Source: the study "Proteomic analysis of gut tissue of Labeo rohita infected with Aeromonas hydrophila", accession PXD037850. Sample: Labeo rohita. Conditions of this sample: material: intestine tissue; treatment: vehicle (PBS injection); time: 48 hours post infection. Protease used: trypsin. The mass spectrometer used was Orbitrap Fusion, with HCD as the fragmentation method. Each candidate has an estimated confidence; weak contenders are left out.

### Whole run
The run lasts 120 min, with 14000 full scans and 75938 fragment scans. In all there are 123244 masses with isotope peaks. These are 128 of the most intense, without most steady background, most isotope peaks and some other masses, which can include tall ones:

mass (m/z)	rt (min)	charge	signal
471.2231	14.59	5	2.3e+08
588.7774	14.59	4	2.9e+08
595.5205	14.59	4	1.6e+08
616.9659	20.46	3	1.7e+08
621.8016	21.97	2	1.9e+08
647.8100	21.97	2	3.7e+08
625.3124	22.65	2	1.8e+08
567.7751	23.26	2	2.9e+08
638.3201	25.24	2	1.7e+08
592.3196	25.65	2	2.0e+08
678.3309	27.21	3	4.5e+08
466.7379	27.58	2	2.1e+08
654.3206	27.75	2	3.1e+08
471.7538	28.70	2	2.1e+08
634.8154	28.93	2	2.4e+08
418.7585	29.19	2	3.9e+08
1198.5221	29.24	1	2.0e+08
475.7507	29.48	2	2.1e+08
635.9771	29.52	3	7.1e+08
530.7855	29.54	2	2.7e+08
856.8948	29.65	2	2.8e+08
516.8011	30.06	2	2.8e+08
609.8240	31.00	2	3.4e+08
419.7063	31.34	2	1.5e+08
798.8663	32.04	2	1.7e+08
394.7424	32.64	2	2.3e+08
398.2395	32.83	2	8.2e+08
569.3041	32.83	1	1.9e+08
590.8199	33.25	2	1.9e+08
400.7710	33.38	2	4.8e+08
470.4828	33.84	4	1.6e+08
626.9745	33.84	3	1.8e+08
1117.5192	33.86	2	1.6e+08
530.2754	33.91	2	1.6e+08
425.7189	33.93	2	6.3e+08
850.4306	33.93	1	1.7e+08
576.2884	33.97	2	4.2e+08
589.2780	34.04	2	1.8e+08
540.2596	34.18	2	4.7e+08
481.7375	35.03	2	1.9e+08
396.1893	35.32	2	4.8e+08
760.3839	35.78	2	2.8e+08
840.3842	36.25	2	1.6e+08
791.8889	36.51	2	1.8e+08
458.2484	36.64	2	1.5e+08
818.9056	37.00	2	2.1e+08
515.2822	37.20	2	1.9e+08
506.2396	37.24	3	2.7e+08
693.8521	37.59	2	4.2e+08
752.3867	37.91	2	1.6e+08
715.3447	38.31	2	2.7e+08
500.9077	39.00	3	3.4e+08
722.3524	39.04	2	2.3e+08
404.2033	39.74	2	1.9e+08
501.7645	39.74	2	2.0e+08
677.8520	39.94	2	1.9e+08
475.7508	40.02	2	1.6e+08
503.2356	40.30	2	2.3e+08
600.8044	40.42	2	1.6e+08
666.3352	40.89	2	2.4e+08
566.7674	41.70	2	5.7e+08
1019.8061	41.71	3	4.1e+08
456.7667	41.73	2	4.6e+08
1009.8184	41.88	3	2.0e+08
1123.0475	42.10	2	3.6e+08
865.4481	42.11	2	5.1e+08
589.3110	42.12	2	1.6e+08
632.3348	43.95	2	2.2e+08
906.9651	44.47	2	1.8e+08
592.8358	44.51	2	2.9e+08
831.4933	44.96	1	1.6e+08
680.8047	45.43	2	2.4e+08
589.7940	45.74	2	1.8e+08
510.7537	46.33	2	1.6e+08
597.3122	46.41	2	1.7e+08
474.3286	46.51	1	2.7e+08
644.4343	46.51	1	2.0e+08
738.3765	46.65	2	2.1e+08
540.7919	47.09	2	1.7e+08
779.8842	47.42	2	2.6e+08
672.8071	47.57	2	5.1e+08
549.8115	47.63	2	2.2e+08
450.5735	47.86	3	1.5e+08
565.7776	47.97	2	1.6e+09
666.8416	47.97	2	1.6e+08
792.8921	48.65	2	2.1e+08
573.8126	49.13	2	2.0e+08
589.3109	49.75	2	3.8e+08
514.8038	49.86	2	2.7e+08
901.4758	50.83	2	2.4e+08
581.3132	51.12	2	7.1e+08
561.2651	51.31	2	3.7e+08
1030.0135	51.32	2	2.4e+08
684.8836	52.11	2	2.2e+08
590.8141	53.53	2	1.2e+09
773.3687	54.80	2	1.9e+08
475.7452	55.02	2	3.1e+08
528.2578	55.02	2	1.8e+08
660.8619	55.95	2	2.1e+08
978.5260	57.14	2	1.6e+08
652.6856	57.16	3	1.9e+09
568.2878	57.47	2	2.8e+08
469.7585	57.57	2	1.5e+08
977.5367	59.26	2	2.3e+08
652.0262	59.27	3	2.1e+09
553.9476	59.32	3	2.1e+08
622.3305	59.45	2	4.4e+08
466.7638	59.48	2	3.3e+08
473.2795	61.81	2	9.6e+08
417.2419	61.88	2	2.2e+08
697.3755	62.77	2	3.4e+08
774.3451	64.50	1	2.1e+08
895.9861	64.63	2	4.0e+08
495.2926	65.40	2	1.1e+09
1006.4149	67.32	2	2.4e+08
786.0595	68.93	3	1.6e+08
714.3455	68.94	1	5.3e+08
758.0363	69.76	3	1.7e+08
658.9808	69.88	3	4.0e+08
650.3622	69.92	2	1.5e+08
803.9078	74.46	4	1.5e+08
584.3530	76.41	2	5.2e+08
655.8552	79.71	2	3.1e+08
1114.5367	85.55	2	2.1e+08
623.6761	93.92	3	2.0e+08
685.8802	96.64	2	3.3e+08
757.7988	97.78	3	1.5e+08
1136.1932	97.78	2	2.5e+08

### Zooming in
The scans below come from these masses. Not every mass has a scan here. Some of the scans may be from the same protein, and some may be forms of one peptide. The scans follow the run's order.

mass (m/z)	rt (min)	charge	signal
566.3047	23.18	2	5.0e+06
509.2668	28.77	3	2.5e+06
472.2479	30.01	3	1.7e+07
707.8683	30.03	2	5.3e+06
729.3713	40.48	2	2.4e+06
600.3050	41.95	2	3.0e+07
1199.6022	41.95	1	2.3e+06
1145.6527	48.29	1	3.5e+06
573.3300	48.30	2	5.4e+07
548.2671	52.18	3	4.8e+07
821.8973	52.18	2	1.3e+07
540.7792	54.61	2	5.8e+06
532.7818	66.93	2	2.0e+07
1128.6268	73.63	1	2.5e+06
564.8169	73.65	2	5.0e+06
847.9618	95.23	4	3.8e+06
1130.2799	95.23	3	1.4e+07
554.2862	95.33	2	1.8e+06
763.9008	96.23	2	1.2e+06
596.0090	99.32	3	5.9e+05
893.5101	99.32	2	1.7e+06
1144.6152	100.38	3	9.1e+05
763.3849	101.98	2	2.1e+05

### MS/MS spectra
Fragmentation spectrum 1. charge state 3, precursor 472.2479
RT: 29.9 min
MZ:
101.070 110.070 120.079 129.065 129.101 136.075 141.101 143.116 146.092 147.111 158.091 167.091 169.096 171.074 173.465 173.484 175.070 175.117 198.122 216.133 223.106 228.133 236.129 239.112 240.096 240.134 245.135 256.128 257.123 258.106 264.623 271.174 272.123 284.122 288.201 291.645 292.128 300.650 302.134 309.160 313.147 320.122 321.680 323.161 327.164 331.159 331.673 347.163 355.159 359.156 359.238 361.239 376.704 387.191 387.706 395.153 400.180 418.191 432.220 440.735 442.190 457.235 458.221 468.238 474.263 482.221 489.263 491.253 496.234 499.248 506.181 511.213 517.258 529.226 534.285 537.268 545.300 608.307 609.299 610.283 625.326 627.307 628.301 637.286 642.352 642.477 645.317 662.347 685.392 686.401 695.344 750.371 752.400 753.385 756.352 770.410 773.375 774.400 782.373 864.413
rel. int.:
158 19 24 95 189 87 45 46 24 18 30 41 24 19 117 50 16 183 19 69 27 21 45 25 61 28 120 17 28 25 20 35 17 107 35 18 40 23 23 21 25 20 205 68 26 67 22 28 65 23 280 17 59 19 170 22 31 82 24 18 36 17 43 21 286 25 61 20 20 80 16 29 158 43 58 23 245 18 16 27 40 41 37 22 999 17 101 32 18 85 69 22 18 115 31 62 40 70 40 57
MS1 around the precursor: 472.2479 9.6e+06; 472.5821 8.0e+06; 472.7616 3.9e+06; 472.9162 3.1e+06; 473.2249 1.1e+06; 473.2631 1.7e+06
Leading candidate: SKDSVQQPADALR (firm)
Ions assigned: y1 175.12, y2 288.20, y3 359.24, y4 474.26, y5 545.30, y6 642.35, y6^2 321.68, y7 770.41, b2 216.13, b3 331.16, b4 418.19, b5 517.26, b6 645.32, b6^2 323.16, b7 773.38, b7^2 387.19, y1-NH3 158.09, y2-NH3 271.17, y4-NH3 457.24, y6-NH3 625.33, y7-H2O 752.40, y7-NH3 753.39, y7-H2O^2 376.70, y8-H2O^2 440.74, b2-H2O 198.12, b3-H2O 313.15, b4-H2O 400.18, b5-H2O 499.25, b6-H2O 627.31, b7-NH3 756.35, a5 489.26, internal PA-CO 141.10, internal PA 169.10, internal VQ 228.13, internal QQ 257.12, internal ADA 258.11, internal PAD 284.12, internal DSV 302.13, internal PADA 355.16, internal PADAL 468.24, imm. Q 101.07

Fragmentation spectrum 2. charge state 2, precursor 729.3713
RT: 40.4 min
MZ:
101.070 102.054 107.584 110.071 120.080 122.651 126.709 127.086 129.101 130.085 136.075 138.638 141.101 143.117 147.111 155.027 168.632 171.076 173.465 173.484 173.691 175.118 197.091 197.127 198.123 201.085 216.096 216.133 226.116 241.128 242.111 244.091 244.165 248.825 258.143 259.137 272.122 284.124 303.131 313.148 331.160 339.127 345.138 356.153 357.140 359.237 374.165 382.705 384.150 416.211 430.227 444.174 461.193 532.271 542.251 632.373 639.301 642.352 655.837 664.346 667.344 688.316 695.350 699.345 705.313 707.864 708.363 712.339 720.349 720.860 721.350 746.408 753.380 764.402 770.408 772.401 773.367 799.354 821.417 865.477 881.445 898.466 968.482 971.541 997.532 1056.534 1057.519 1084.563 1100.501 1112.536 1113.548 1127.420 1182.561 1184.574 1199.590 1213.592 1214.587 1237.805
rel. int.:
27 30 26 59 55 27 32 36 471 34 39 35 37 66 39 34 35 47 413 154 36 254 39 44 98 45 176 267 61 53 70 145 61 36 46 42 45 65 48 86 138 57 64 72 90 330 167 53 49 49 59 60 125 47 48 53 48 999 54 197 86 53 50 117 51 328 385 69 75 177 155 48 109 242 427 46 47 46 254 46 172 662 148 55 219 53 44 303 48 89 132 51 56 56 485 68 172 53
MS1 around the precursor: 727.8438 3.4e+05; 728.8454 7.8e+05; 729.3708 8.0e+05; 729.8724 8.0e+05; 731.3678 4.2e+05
Against scan 1, the neutral mass is about 43.01 Da heavier. Shared peaks include that scan's y1, y3, y6 and y7. Shifted by that mass: that scan's b2 to 259.14, b3 to 374.17, b4 to 461.19, b6 to 688.32.
Leading candidate: (carb)-SKDSVQQPADALR (good)
Ions assigned: y1 175.12, y3 359.24, y6 642.35, y7 770.41, y8 898.47, y9 997.53, y10 1084.56, y11 1199.59, y12^2 664.35, b2 259.14, b3 374.17, b4 461.19, b6 688.32, y7-NH3 753.38, y8-NH3 881.45, y11-NH3 1182.56, y12-NH3^2 655.84, b2-H2O 241.13, b2-NH3 242.11, b3-H2O 356.15, b3-NH3 357.14, b5-H2O 542.25, b7-NH3 799.35, internal QP-CO 198.12, internal QP 226.12, internal PAD 284.12, internal KDS-H2O 313.15, internal KDS 331.16, internal KDSV 430.23, imm. Q 101.07

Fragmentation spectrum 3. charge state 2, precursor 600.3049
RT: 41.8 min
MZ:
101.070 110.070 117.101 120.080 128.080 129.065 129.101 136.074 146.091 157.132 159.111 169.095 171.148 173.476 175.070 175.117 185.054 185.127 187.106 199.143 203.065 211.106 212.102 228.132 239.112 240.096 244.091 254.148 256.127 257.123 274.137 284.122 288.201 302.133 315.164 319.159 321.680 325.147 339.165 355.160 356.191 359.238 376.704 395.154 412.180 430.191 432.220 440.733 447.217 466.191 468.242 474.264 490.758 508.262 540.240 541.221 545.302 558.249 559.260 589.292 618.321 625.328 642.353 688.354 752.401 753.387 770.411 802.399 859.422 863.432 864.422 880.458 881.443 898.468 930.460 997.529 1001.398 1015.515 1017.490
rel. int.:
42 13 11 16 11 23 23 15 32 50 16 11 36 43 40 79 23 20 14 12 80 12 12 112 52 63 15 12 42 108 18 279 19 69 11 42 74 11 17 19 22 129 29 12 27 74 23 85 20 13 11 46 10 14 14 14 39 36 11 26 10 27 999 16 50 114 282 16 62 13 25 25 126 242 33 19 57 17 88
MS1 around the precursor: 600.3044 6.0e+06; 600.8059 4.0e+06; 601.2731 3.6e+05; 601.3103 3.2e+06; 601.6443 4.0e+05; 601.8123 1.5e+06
Against scan 1, the neutral mass is about 215.13 Da lighter. The peaks in common include that scan's y1, y2, y3, y4, y5, y6, y6^2 and y7. Shifted by that mass: scan 1's b4 to 203.07 (b2 here), b5 to 302.13 (b3 here), b6 to 430.19 (b4 here), b7 to 558.25 (b5 here).
Leading candidate: DSVQQPADALR (firm)
Ions assigned: y1 175.12, y2 288.20, y3 359.24, y4 474.26, y5 545.30, y6 642.35, y6^2 321.68, y7 770.41, y8 898.47, y9 997.53, b2 203.07, b3 302.13, b4 430.19, b5 558.25, y6-NH3 625.33, y7-H2O 752.40, y7-NH3 753.39, y7-H2O^2 376.70, y8-H2O 880.46, y8-NH3 881.44, y8-H2O^2 440.73, y9-NH3^2 490.76, b2-H2O 185.05, b3-H2O 284.12, b4-H2O 412.18, b5-H2O 540.24, b5-NH3 541.22, a2 175.07, a3 274.14, internal AL-CO 157.13, internal SV-CO 159.11, internal PA 169.10, internal AL 185.13, internal SV 187.11, internal VQ 228.13, internal QQ 257.12, internal SVQ 315.16, internal PADA 355.16, internal VQQ 356.19, internal PADAL 468.24, imm. Q 101.07

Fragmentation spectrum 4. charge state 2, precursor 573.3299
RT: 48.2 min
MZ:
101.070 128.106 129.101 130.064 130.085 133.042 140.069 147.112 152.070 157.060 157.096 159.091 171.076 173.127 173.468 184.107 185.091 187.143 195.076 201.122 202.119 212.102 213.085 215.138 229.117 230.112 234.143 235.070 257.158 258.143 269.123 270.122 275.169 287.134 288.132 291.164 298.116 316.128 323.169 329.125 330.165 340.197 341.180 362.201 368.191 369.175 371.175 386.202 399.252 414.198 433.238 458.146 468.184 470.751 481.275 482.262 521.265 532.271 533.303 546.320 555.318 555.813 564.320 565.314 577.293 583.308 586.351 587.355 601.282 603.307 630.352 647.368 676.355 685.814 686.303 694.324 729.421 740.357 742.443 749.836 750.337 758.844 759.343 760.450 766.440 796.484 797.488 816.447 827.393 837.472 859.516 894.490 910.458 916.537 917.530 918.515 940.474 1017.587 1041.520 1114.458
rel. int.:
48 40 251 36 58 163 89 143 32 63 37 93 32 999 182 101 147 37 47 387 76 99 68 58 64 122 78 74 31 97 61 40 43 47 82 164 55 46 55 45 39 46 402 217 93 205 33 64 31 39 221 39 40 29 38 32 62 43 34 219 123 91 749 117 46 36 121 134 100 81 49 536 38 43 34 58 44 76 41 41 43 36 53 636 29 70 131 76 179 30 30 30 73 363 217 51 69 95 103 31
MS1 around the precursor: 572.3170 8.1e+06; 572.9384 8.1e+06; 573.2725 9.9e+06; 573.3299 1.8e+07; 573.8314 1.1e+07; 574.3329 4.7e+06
Leading candidate: QTGVLTLAAGSK (firm)
Ions assigned: y1 147.11, y2 234.14, y3 291.16, y4 362.20, y5 433.24, y6 546.32, y7 647.37, y8 760.45, y9 859.52, y10 916.54, y11 1017.59, b2 230.11, b3 287.13, b4 386.20, y1-H2O 129.10, y1-NH3 130.09, y8-H2O 742.44, b2-H2O 212.10, b2-NH3 213.09, b3-H2O 269.12, b4-H2O 368.19, b4-NH3 369.18, b5-H2O 481.28, b5-NH3 482.26, b6-NH3 583.31, b8-H2O 766.44, b9-H2O 837.47, b10-H2O 894.49, a1 101.07, a2 202.12, precursor-H2O^2 564.32, internal GV 157.10, internal LT-CO 187.14, internal LT 215.14, internal TGV 258.14

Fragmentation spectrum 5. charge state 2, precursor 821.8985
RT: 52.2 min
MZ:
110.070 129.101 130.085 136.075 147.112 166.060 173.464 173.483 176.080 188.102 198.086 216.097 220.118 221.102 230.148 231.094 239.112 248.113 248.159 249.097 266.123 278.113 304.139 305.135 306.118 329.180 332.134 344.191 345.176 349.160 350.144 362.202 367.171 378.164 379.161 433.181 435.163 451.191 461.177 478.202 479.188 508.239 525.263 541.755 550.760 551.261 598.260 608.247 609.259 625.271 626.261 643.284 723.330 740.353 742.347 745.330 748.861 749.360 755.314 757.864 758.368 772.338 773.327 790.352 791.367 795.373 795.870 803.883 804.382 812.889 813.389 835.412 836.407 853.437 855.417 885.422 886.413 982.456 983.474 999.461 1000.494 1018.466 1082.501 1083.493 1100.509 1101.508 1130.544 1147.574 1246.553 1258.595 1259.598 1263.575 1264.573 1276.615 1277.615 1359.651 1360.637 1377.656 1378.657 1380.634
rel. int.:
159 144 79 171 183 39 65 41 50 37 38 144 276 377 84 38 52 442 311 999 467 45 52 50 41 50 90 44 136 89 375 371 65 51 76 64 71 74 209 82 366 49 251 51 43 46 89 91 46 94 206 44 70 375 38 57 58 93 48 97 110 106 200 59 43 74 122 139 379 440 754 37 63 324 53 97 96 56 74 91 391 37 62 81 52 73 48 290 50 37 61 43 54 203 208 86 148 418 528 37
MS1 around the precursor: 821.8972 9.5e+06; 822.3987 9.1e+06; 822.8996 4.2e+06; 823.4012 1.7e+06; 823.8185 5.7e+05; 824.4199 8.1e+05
Leading candidate: QHTEFFLNTYNTK (firm)
Ions assigned: y1 147.11, y2 248.16, y3 362.20, y4 525.26, y6 740.35, y7 853.44, y9 1147.57, y10 1276.62, y11 1377.66, y12^2 757.86, b2 266.12, b3 367.17, b5 643.28, b6 790.35, y1-H2O 129.10, y1-NH3 130.09, y2-H2O 230.15, y3-H2O 344.19, y3-NH3 345.18, y4-NH3 508.24, y6-NH3 723.33, y7-NH3 836.41, y8-NH3 983.47, y9-NH3 1130.54, y10-H2O 1258.60, y10-NH3 1259.60, y11-H2O 1359.65, y11-NH3 1360.64, y12-H2O^2 748.86, b2-H2O 248.11, b2-NH3 249.10, b3-H2O 349.16, b3-NH3 350.14, b4-H2O 478.20, b4-NH3 479.19, b5-H2O 625.27, b6-H2O 772.34, b6-NH3 773.33, b7-H2O 885.42, b7-NH3 886.41, b8-H2O 999.46, b9-H2O 1100.51, b9-H2O^2 550.76, b10-H2O 1263.58, precursor-H2O^2 812.89, internal NT-CO 188.10, internal NT-H2O 198.09, internal NT 216.10, internal HT-H2O 221.10, internal HT 239.11, internal YN 278.11, internal LNT 329.18, internal TEF 378.16, internal NTY 379.16, imm. H 110.07, imm. Y 136.08, b9-H2O^2+i 551.26, y12-H2O^2+i 749.36, y12^2+i 758.37, precursor-H2O^2+i 813.39, b10-H2O+i 1264.57, y10+i 1277.62, y11+i 1378.66

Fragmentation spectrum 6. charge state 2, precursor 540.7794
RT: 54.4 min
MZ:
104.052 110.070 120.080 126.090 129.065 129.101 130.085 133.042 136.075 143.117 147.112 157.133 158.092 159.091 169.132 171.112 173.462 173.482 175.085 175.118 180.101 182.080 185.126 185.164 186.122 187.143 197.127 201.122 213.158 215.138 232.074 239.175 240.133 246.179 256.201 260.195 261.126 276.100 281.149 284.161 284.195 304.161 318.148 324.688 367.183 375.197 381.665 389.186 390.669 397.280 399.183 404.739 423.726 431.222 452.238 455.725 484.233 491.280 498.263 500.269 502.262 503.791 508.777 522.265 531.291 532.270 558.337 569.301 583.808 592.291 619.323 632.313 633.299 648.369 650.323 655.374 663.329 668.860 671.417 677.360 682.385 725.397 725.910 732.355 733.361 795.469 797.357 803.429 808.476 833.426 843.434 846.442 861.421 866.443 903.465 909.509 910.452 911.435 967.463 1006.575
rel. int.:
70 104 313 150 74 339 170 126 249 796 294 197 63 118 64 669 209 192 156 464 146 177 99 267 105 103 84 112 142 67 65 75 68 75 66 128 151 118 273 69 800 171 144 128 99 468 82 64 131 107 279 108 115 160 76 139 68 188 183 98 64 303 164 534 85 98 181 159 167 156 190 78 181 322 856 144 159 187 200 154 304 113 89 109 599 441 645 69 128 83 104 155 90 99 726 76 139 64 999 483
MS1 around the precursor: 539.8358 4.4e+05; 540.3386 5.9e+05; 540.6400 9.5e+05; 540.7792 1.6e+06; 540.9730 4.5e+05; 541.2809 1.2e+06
Leading candidate: IGLM(ox)QFAER (firm)
Ions assigned: y1 175.12, y2 304.16, y3 375.20, y4 522.27, y5 650.32, y6 797.36, y6^2 399.18, y7^2 455.73, y8 967.46, y8^2 484.23, b2 171.11, b3 284.20, y1-NH3 158.09, y5-H2O 632.31, y5-NH3 633.30, y6-CH4SO 733.36, y6-CH4SO^2 367.18, y6-NH3^2 390.67, y7-CH4SO 846.44, y7-CH4SO^2 423.73, y8-CH4SO 903.47, y8-CH4SO^2 452.24, a2 143.12, a3 256.20, precursor-CH4SO^2 508.78, internal GLM(ox) 318.15, internal LM(ox)Q 389.19, imm. M 104.05, imm. F 120.08
Likely co-fragmented peptide: AVIVAC(cam)PTHLAAQIR (3+), giving y5 558.34, y6 671.42, y7 808.48, y9 1006.58

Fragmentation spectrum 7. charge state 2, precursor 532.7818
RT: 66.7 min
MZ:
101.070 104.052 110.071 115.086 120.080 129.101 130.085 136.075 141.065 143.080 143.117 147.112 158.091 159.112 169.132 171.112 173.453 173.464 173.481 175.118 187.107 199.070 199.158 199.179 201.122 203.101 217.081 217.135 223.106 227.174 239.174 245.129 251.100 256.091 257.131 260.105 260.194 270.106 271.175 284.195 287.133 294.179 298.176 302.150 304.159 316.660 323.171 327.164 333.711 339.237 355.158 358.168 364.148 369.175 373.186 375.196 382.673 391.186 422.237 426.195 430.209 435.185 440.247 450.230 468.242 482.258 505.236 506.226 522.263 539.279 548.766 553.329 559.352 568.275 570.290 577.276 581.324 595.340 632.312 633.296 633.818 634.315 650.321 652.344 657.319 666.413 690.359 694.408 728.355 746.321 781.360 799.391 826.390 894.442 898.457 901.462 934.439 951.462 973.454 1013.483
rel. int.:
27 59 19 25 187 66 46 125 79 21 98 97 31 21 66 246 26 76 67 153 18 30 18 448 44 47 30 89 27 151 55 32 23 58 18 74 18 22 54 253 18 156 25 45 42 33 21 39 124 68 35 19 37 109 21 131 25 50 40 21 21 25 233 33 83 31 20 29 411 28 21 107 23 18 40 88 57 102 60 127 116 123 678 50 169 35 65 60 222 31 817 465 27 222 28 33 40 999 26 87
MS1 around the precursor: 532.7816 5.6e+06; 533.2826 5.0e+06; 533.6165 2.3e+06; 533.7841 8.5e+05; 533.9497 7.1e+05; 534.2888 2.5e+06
Against scan 6, the neutral mass is about 16.00 Da lighter. Shared peaks include that scan's b2, b3, y1, y2, y3, y4 and y5. Moved by the same mass, divided by the ion's charge: that scan's y6 to 781.36, y6^2 to 391.19, y8 to 951.46.
Leading candidate: IGLMQFAER (firm)
Ions assigned: y1 175.12, y2 304.16, y3 375.20, y4 522.26, y5 650.32, y6 781.36, y6^2 391.19, y7 894.44, y8 951.46, b2 171.11, b3 284.20, b6 690.36, y1-NH3 158.09, y2-NH3 287.13, y3-NH3 358.17, y4-NH3 505.24, y5-H2O 632.31, y5-NH3 633.30, y5-H2O^2 316.66, y6-NH3^2 382.67, y8-NH3 934.44, a2 143.12, internal LM-CO 217.14, internal LM 245.13, internal MQ 260.11, internal GLM 302.15, internal LMQ 373.19, internal GLMQ 430.21, imm. Q 101.07, imm. M 104.05, imm. F 120.08

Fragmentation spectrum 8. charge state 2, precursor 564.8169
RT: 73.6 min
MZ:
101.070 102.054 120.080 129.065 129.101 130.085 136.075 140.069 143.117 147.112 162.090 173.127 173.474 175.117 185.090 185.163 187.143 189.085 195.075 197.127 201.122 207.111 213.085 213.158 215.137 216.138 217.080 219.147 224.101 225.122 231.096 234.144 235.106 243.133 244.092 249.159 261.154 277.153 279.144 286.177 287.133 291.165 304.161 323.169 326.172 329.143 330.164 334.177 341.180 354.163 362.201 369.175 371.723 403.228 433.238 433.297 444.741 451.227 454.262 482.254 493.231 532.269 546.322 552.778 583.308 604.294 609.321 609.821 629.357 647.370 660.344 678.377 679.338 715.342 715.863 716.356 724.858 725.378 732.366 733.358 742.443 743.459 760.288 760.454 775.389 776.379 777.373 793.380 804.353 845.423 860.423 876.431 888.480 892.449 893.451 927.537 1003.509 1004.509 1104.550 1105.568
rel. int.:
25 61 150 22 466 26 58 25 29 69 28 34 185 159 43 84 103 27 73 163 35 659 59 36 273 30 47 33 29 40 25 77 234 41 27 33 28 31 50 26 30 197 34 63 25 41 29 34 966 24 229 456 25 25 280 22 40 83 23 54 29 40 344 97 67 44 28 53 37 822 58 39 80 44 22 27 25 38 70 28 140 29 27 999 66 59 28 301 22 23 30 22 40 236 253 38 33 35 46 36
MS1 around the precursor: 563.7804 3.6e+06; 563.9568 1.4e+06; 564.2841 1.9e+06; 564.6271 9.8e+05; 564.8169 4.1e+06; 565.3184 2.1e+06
Relative to scan 4, the neutral mass is about 17.03 Da lighter. Shared peaks include that scan's y1, y2, y3, y4, y5, y6, y7 and y8. Moved by the same mass: scan 4's b2 to 213.09, b4 to 369.18.
Leading candidate: (pyro)-QTGVLTLAAGSK (firm)
Ions assigned: y1 147.11, y2 234.14, y3 291.17, y4 362.20, y5 433.24, y6 546.32, y7 647.37, y8 760.45, b2 213.09, b4 369.18, b5 482.25, b6 583.31, y1-H2O 129.10, y1-NH3 130.09, y7-H2O 629.36, y8-H2O 742.44, y8-H2O^2 371.72, b2-H2O 195.08, b7-H2O 678.38, a2 185.09, a4 341.18, a5 454.26, internal TLA 286.18, internal AAGS 287.13, imm. Q 101.07
Likely co-fragmented peptide: ELETLTDLKDELDR (3+), giving y1 175.12, b2 243.13, y3 403.23, y4 532.27, y6 775.39, y7 888.48, y9 1104.55

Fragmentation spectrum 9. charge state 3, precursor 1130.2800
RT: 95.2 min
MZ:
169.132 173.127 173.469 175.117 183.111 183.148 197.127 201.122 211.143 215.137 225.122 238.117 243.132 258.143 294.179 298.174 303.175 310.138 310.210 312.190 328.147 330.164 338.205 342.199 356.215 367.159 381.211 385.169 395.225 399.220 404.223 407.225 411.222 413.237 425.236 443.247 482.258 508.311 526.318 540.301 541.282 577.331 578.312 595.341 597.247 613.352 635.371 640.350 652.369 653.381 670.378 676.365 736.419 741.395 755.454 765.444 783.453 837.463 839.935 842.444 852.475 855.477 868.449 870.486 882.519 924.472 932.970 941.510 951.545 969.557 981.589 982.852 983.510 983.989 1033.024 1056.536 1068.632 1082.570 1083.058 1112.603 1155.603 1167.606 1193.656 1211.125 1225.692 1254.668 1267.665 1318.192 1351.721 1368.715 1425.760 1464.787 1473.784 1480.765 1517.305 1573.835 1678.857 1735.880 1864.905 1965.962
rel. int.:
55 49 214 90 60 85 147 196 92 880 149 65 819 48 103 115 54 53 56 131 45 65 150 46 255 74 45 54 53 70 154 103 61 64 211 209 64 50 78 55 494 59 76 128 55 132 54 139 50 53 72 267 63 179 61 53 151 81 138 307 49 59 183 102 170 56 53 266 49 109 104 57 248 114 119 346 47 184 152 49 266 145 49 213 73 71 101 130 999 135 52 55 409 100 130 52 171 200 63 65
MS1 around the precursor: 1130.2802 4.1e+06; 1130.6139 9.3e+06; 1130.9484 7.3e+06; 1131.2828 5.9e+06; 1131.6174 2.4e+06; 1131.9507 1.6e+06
Leading candidate: EIISPLTTLSGIVVTEGPTEPVVDVTTVHTQR (firm)
Ions assigned: y1 175.12, y2 303.18, y3 404.22, y4 541.28, y5 640.35, y6 741.40, y7 842.44, y8 941.51, y9 1056.54, y10 1155.60, y10^2 578.31, y11 1254.67, y12 1351.72, y12^2 676.37, y13 1480.77, y15 1678.86, y15^2 839.94, y16 1735.88, y16^2 868.45, y17^2 932.97, y18 1965.96, y19^2 1033.02, y20^2 1082.57, y22^2 1167.61, y23^2 1211.13, y24^2 1267.67, y25^2 1318.19, y26^2 1368.72, y28^2 1473.78, y29^2 1517.31, y30^2 1573.84, b2 243.13, b3 356.22, b4 443.25, b5 540.30, b6 653.38, b8 855.48, b11 1112.60, b12 1225.69, y28-H2O^2 1464.79, b2-H2O 225.12, b3-H2O 338.21, b4-H2O 425.24, b6-H2O 635.37, b7-H2O 736.42, b8-H2O 837.46, a2 215.14, internal PV-CO 169.13, internal IS-CO 173.13, internal IS-H2O 183.11, internal PL-CO 183.15, internal PV 197.13, internal IS 201.12, internal PL 211.14, internal LSG 258.14, internal PLT-H2O 294.18, internal ISP 298.17, internal PTE-H2O 310.14, internal PLT 312.19, internal PTE 328.15, internal VTE 330.16, internal TEGP 385.17, internal SPLT 399.22, internal PVVD 411.22, internal PLTT 413.24, internal PLTTL 526.32, internal PLTTLS 613.35

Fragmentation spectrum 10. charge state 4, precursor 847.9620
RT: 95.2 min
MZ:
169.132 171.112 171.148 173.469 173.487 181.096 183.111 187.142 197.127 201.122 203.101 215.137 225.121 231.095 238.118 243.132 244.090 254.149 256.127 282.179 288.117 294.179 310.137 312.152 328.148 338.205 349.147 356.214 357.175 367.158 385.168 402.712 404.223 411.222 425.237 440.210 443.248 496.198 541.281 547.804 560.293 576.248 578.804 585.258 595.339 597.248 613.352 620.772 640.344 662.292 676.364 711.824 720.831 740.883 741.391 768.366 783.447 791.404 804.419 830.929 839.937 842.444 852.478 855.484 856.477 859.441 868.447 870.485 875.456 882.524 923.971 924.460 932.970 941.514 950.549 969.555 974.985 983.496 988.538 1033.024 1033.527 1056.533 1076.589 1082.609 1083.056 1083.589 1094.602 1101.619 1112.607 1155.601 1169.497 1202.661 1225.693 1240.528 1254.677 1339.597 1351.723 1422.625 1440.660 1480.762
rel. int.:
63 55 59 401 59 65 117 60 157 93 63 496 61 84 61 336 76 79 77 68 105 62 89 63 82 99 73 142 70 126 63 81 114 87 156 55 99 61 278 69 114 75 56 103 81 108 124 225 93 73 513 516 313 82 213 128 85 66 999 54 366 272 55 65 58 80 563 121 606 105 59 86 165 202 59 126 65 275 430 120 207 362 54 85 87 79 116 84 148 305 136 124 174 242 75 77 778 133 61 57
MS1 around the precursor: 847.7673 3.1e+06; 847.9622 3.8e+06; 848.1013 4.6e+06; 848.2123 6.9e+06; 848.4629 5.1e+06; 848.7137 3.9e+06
Same neutral mass as scan 9, in a different charge state and at about the same time. Shared peaks include that scan's y11, y12, y12^2, y13, y15^2, y16^2, y17^2 and y19^2.
Leading candidate: EIISPLTTLSGIVVTEGPTEPVVDVTTVHTQR (firm)
Ions assigned: y3 404.22, y4 541.28, y4^3 181.10, y5 640.34, y6 741.39, y7 842.44, y8 941.51, y9 1056.53, y10 1155.60, y11 1254.68, y12 1351.72, y12^2 676.36, y13 1480.76, y13^2 740.88, y14^2 791.40, y15^2 839.94, y15^3 560.29, y16^2 868.45, y17^2 932.97, y18^2 983.50, y19^2 1033.02, b2 243.13, b3 356.21, b4 443.25, b8 855.48, b11 1112.61, b12 1225.69, y15-H2O^2 830.93, y16-H2O^2 859.44, y17-H2O^2 923.97, y17-NH3^2 924.46, y18-NH3^2 974.99, b2-H2O 225.12, b3-H2O 338.21, b4-H2O 425.24, b9-H2O 950.55, b11-H2O 1094.60, a2 215.14, internal PV-CO 169.13, internal GI 171.11, internal IS-H2O 183.11, internal PV 197.13, internal IS 201.12, internal TT 203.10, internal TE 231.10, internal GPT-H2O 238.12, internal GPT 256.13, internal TEG 288.12, internal PTE-H2O 310.14, internal PTE 328.15, internal TEGP 385.17, internal PVVD 411.22, internal PLTTLS 613.35, y19^2+i 1033.53

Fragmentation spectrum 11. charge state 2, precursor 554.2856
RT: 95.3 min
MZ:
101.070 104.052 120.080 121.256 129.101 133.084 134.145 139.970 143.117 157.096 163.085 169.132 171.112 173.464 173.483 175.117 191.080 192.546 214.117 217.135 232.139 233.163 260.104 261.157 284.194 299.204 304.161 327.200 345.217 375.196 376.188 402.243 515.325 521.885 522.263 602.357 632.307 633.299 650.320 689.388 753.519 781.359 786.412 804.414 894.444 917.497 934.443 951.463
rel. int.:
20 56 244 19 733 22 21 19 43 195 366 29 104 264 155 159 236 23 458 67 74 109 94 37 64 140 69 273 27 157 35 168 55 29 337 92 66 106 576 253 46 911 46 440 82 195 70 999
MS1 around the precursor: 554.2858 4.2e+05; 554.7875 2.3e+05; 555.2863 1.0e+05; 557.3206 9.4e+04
Against scan 7, this peptide measures about 43.01 Da heavier. Shared peaks include that scan's y1, y2, y3, y4, y5, y6, y7 and y8. Shifted by that mass: that scan's b2 to 214.12, b3 to 327.20.
Leading candidate: (carb)-IGLMQFAER (good)
Ions assigned: y1 175.12, y2 304.16, y3 375.20, y4 522.26, y5 650.32, y6 781.36, y7 894.44, y8 951.46, b1 157.10, b2 214.12, b3 327.20, y5-H2O 632.31, y5-NH3 633.30, y8-NH3 934.44, a1 129.10, a3 299.20, internal GL-CO 143.12, internal GL 171.11, internal MQ 260.10, imm. Q 101.07, imm. M 104.05, imm. F 120.08

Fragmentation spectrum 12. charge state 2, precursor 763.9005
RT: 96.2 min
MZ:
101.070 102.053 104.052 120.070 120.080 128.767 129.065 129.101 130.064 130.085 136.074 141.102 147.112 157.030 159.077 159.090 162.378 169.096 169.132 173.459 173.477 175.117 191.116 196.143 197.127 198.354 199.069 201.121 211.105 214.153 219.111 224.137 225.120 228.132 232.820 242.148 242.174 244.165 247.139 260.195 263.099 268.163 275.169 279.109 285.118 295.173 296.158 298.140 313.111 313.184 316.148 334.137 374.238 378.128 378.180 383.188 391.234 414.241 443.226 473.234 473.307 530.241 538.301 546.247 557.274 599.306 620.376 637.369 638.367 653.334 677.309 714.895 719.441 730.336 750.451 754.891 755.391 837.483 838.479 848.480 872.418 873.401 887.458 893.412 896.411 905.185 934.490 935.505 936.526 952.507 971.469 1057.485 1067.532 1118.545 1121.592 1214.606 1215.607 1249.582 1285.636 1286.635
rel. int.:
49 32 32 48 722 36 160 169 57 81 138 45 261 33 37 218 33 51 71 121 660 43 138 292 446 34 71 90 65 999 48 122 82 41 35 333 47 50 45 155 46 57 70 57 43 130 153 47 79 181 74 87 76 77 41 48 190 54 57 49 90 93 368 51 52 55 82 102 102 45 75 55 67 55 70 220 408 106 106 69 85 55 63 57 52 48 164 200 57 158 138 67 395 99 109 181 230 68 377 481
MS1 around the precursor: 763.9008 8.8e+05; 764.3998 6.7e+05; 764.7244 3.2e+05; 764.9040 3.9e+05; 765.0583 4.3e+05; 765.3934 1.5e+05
Leading candidate: QIAFDDSLVFMLK (firm)
Ions assigned: y1 147.11, y2 260.20, y3 391.23, y4 538.30, y5 637.37, y6 750.45, y7 837.48, y8 952.51, y9 1067.53, y10 1214.61, y11 1285.64, b2 242.15, b3 313.18, y1-H2O 129.10, y1-NH3 130.09, y8-H2O 934.49, b2-H2O 224.14, b2-NH3 225.12, b3-H2O 295.17, b3-NH3 296.16, b4-NH3 443.23, b9-H2O 971.47, b10-H2O 1118.55, b11-H2O 1249.58, a1 101.07, a2 214.15, precursor-H2O^2 754.89, internal AF-CO 191.12, internal SL 201.12, internal AF 219.11, internal FD 263.10, internal DSL-H2O 298.14, internal DSL 316.15, internal AFD 334.14, internal FDD 378.13, internal VFM 378.18, imm. M 104.05, imm. F 120.08, y7+i 838.48, y10+i 1215.61, y11+i 1286.64

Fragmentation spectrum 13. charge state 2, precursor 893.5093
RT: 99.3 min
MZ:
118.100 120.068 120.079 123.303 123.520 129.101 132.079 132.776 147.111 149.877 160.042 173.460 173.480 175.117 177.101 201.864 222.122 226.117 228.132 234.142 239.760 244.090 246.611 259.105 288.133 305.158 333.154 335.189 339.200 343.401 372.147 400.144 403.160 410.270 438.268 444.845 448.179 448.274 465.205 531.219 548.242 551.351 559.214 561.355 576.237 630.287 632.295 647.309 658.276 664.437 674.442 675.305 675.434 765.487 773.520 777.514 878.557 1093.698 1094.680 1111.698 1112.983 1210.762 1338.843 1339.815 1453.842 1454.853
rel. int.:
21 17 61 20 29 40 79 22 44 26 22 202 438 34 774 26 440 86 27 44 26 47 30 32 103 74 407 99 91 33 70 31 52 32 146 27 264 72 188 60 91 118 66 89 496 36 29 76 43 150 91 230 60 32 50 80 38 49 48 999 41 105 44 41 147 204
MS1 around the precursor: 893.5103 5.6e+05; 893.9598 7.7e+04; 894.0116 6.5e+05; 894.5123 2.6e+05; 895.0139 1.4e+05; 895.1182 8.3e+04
Leading candidate: (cam)-FQDQVPQLVLLLTSK (fair)
Ions assigned: y1 147.11, y2 234.14, y3 335.19, y4 448.27, y5 561.36, y6 674.44, y7 773.52, y10 1111.70, y11 1210.76, y12 1338.84, y13 1453.84, b2 333.15, b3 448.18, b4 576.24, b5 675.31, y1-H2O 129.10, y10-H2O 1093.70, y10-NH3 1094.68, b4-NH3 559.21, b5-NH3 658.28, a1 177.10, a2 305.16, a4 548.24, a5 647.31, internal PQ 226.12, internal QV 228.13, internal QD 244.09, internal PQL 339.20, internal QDQ 372.15, internal VPQL 438.27, internal PQLVL 551.35, internal PQLVLL 664.44, imm. F 120.08, y13+i 1454.85

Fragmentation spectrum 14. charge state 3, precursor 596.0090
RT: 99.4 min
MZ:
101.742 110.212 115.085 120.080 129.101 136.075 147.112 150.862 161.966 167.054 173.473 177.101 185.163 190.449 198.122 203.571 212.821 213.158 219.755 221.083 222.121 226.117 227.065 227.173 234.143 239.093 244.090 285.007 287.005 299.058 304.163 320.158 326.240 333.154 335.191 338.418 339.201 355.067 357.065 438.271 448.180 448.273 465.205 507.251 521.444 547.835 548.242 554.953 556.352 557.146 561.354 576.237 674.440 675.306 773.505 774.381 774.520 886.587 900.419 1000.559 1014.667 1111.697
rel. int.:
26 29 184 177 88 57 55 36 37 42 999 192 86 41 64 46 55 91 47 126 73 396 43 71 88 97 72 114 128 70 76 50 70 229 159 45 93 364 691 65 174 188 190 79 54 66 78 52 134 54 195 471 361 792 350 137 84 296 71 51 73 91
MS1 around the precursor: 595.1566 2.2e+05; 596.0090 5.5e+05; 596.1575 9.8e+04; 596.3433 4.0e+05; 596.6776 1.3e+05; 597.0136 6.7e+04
Leading candidate: (cam)-FQDQVPQLVLLLTSK (fair)
Ions assigned: y1 147.11, y2 234.14, y3 335.19, y4 448.27, y5 561.35, y6 674.44, y7 773.51, y8 886.59, y10 1111.70, y10^2 556.35, b2 333.15, b3 448.18, b4 576.24, b5 675.31, b7 900.42, y1-H2O 129.10, y10-NH3^2 547.84, a1 177.10, a4 548.24, internal LV-CO 185.16, internal PQ-CO 198.12, internal LV 213.16, internal PQ 226.12, internal LL 227.17, internal QD 244.09, internal LVL 326.24, internal PQL 339.20, internal VPQL 438.27, imm. F 120.08

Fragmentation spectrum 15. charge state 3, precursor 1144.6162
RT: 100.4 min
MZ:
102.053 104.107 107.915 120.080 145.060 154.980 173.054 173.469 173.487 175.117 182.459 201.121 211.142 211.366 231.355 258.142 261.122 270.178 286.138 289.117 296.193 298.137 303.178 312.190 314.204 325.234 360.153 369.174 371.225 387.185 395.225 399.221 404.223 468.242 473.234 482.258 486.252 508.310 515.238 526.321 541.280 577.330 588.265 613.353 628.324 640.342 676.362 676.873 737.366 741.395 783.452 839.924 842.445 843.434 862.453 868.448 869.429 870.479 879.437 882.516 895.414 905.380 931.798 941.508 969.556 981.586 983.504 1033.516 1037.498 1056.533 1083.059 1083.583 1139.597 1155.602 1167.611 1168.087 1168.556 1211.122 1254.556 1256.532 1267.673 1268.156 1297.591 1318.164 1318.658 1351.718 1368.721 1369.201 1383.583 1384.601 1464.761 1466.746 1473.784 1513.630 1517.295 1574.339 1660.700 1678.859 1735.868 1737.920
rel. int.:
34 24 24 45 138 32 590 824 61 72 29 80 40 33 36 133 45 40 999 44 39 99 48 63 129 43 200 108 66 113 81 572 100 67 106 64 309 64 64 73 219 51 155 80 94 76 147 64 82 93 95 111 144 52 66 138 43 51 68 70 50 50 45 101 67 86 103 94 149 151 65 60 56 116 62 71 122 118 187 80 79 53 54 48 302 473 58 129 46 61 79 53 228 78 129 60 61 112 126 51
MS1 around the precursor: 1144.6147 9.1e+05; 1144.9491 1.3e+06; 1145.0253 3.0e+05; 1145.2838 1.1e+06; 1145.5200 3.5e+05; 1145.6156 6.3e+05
Relative to scan 10, this peptide measures about 43.01 Da heavier. Shared peaks include scan 10's y6, y7, y8, y9, y10, y12, y12^2 and y16^2. Moved by the same mass: scan 10's b2 to 286.14, b3 to 399.22, b4 to 486.25.
Leading candidate: (carb)-EIISPLTTLSGIVVTEGPTEPVVDVTTVHTQR (good)
Ions assigned: y1 175.12, y2 303.18, y3 404.22, y4 541.28, y5 640.34, y6 741.40, y7 842.45, y8 941.51, y9 1056.53, y10 1155.60, y12 1351.72, y12^2 676.36, y15 1678.86, y16 1735.87, y16^2 868.45, y22^2 1167.61, y23^2 1211.12, y24^2 1267.67, y26^2 1368.72, y28^2 1473.78, y29^2 1517.30, b1 173.05, b2 286.14, b3 399.22, b4 486.25, y28-H2O^2 1464.76, b4-H2O 468.24, a1 145.06, a2 258.14, a3 371.23, internal IS 201.12, internal PL 211.14, internal GIV 270.18, internal PVV 296.19, internal PLT 312.19, internal IIS 314.20, internal VTEG 387.19, internal PLTTL 526.32, internal PLTTLS 613.35, imm. E 102.05

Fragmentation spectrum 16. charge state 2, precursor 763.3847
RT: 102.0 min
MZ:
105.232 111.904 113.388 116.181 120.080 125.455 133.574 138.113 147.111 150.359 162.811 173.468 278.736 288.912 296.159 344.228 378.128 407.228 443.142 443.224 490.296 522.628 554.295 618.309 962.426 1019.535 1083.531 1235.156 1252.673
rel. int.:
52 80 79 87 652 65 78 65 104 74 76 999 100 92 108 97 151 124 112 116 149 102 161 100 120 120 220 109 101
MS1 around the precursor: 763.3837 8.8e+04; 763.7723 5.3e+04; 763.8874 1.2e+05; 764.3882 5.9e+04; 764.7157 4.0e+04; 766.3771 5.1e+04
Leading candidate: (pyro)-QIAFDDSLVFM(ox)LK (good)
Ions assigned: y1 147.11, y3 407.23, y4 554.30, y9 1083.53, b3 296.16, b4 443.22, y4-CH4SO 490.30, y9-CH4SO 1019.54, internal FDD 378.13, imm. F 120.08

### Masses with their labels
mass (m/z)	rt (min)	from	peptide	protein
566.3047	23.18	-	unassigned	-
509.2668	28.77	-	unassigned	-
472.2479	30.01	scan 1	SKDSVQQPADALR	Collagen alpha-3(VI) chain-like protein (A0A498NB91)
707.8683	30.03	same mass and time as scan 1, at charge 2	SKDSVQQPADALR	Collagen alpha-3(VI) chain-like protein (A0A498NB91)
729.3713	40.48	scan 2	(carb)-SKDSVQQPADALR	Collagen alpha-3(VI) chain-like protein (A0A498NB91)
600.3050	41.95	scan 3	DSVQQPADALR	Collagen alpha-3(VI) chain-like protein (A0A498NB91)
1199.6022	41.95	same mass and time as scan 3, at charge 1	DSVQQPADALR	Collagen alpha-3(VI) chain-like protein (A0A498NB91)
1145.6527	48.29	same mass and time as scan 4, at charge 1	QTGVLTLAAGSK	Collagen alpha-3(VI) chain-like protein (A0A498NB91)
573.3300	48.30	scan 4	QTGVLTLAAGSK	Collagen alpha-3(VI) chain-like protein (A0A498NB91)
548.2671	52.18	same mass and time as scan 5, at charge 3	QHTEFFLNTYNTK	Collagen alpha-3(VI) chain-like protein (A0A498NB91)
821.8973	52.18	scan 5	QHTEFFLNTYNTK	Collagen alpha-3(VI) chain-like protein (A0A498NB91)
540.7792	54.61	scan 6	IGLM(ox)QFAER	Collagen alpha-3(VI) chain-like protein (A0A498NB91)
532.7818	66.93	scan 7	IGLMQFAER	Collagen alpha-3(VI) chain-like protein (A0A498NB91)
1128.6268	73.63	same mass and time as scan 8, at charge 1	(pyro)-QTGVLTLAAGSK	Collagen alpha-3(VI) chain-like protein (A0A498NB91)
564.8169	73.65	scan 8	(pyro)-QTGVLTLAAGSK	Collagen alpha-3(VI) chain-like protein (A0A498NB91)
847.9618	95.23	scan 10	EIISPLTTLSGIVVTEGPTEPVVDVTTVHTQR	Collagen alpha-3(VI) chain-like protein (A0A498NB91)
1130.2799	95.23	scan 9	EIISPLTTLSGIVVTEGPTEPVVDVTTVHTQR	Collagen alpha-3(VI) chain-like protein (A0A498NB91)
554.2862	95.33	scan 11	(carb)-IGLMQFAER	Collagen alpha-3(VI) chain-like protein (A0A498NB91)
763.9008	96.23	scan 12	QIAFDDSLVFMLK	Collagen alpha-3(VI) chain-like protein (A0A498NB91)
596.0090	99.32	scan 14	(cam)-FQDQVPQLVLLLTSK (uncertain)	Collagen alpha-3(VI) chain-like protein (A0A498NB91), if the peptide is right
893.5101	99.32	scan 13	(cam)-FQDQVPQLVLLLTSK (uncertain)	Collagen alpha-3(VI) chain-like protein (A0A498NB91), if the peptide is right
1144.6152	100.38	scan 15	(carb)-EIISPLTTLSGIVVTEGPTEPVVDVTTVHTQR	Collagen alpha-3(VI) chain-like protein (A0A498NB91)
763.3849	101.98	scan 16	(pyro)-QIAFDDSLVFM(ox)LK	Collagen alpha-3(VI) chain-like protein (A0A498NB91)

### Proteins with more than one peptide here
- Scans 1, 2, 3, 4, 5, 6, 7, 8, 9, 10, 11, 12, 15 and 16: 7 peptides of Collagen alpha-3(VI) chain-like protein (ROHU_018803, A0A498NB91). These scans cover residues 348-372, 381-393, 404-435 and 477-498 of its 4941 residues. Scans 13 and 14 may belong here too.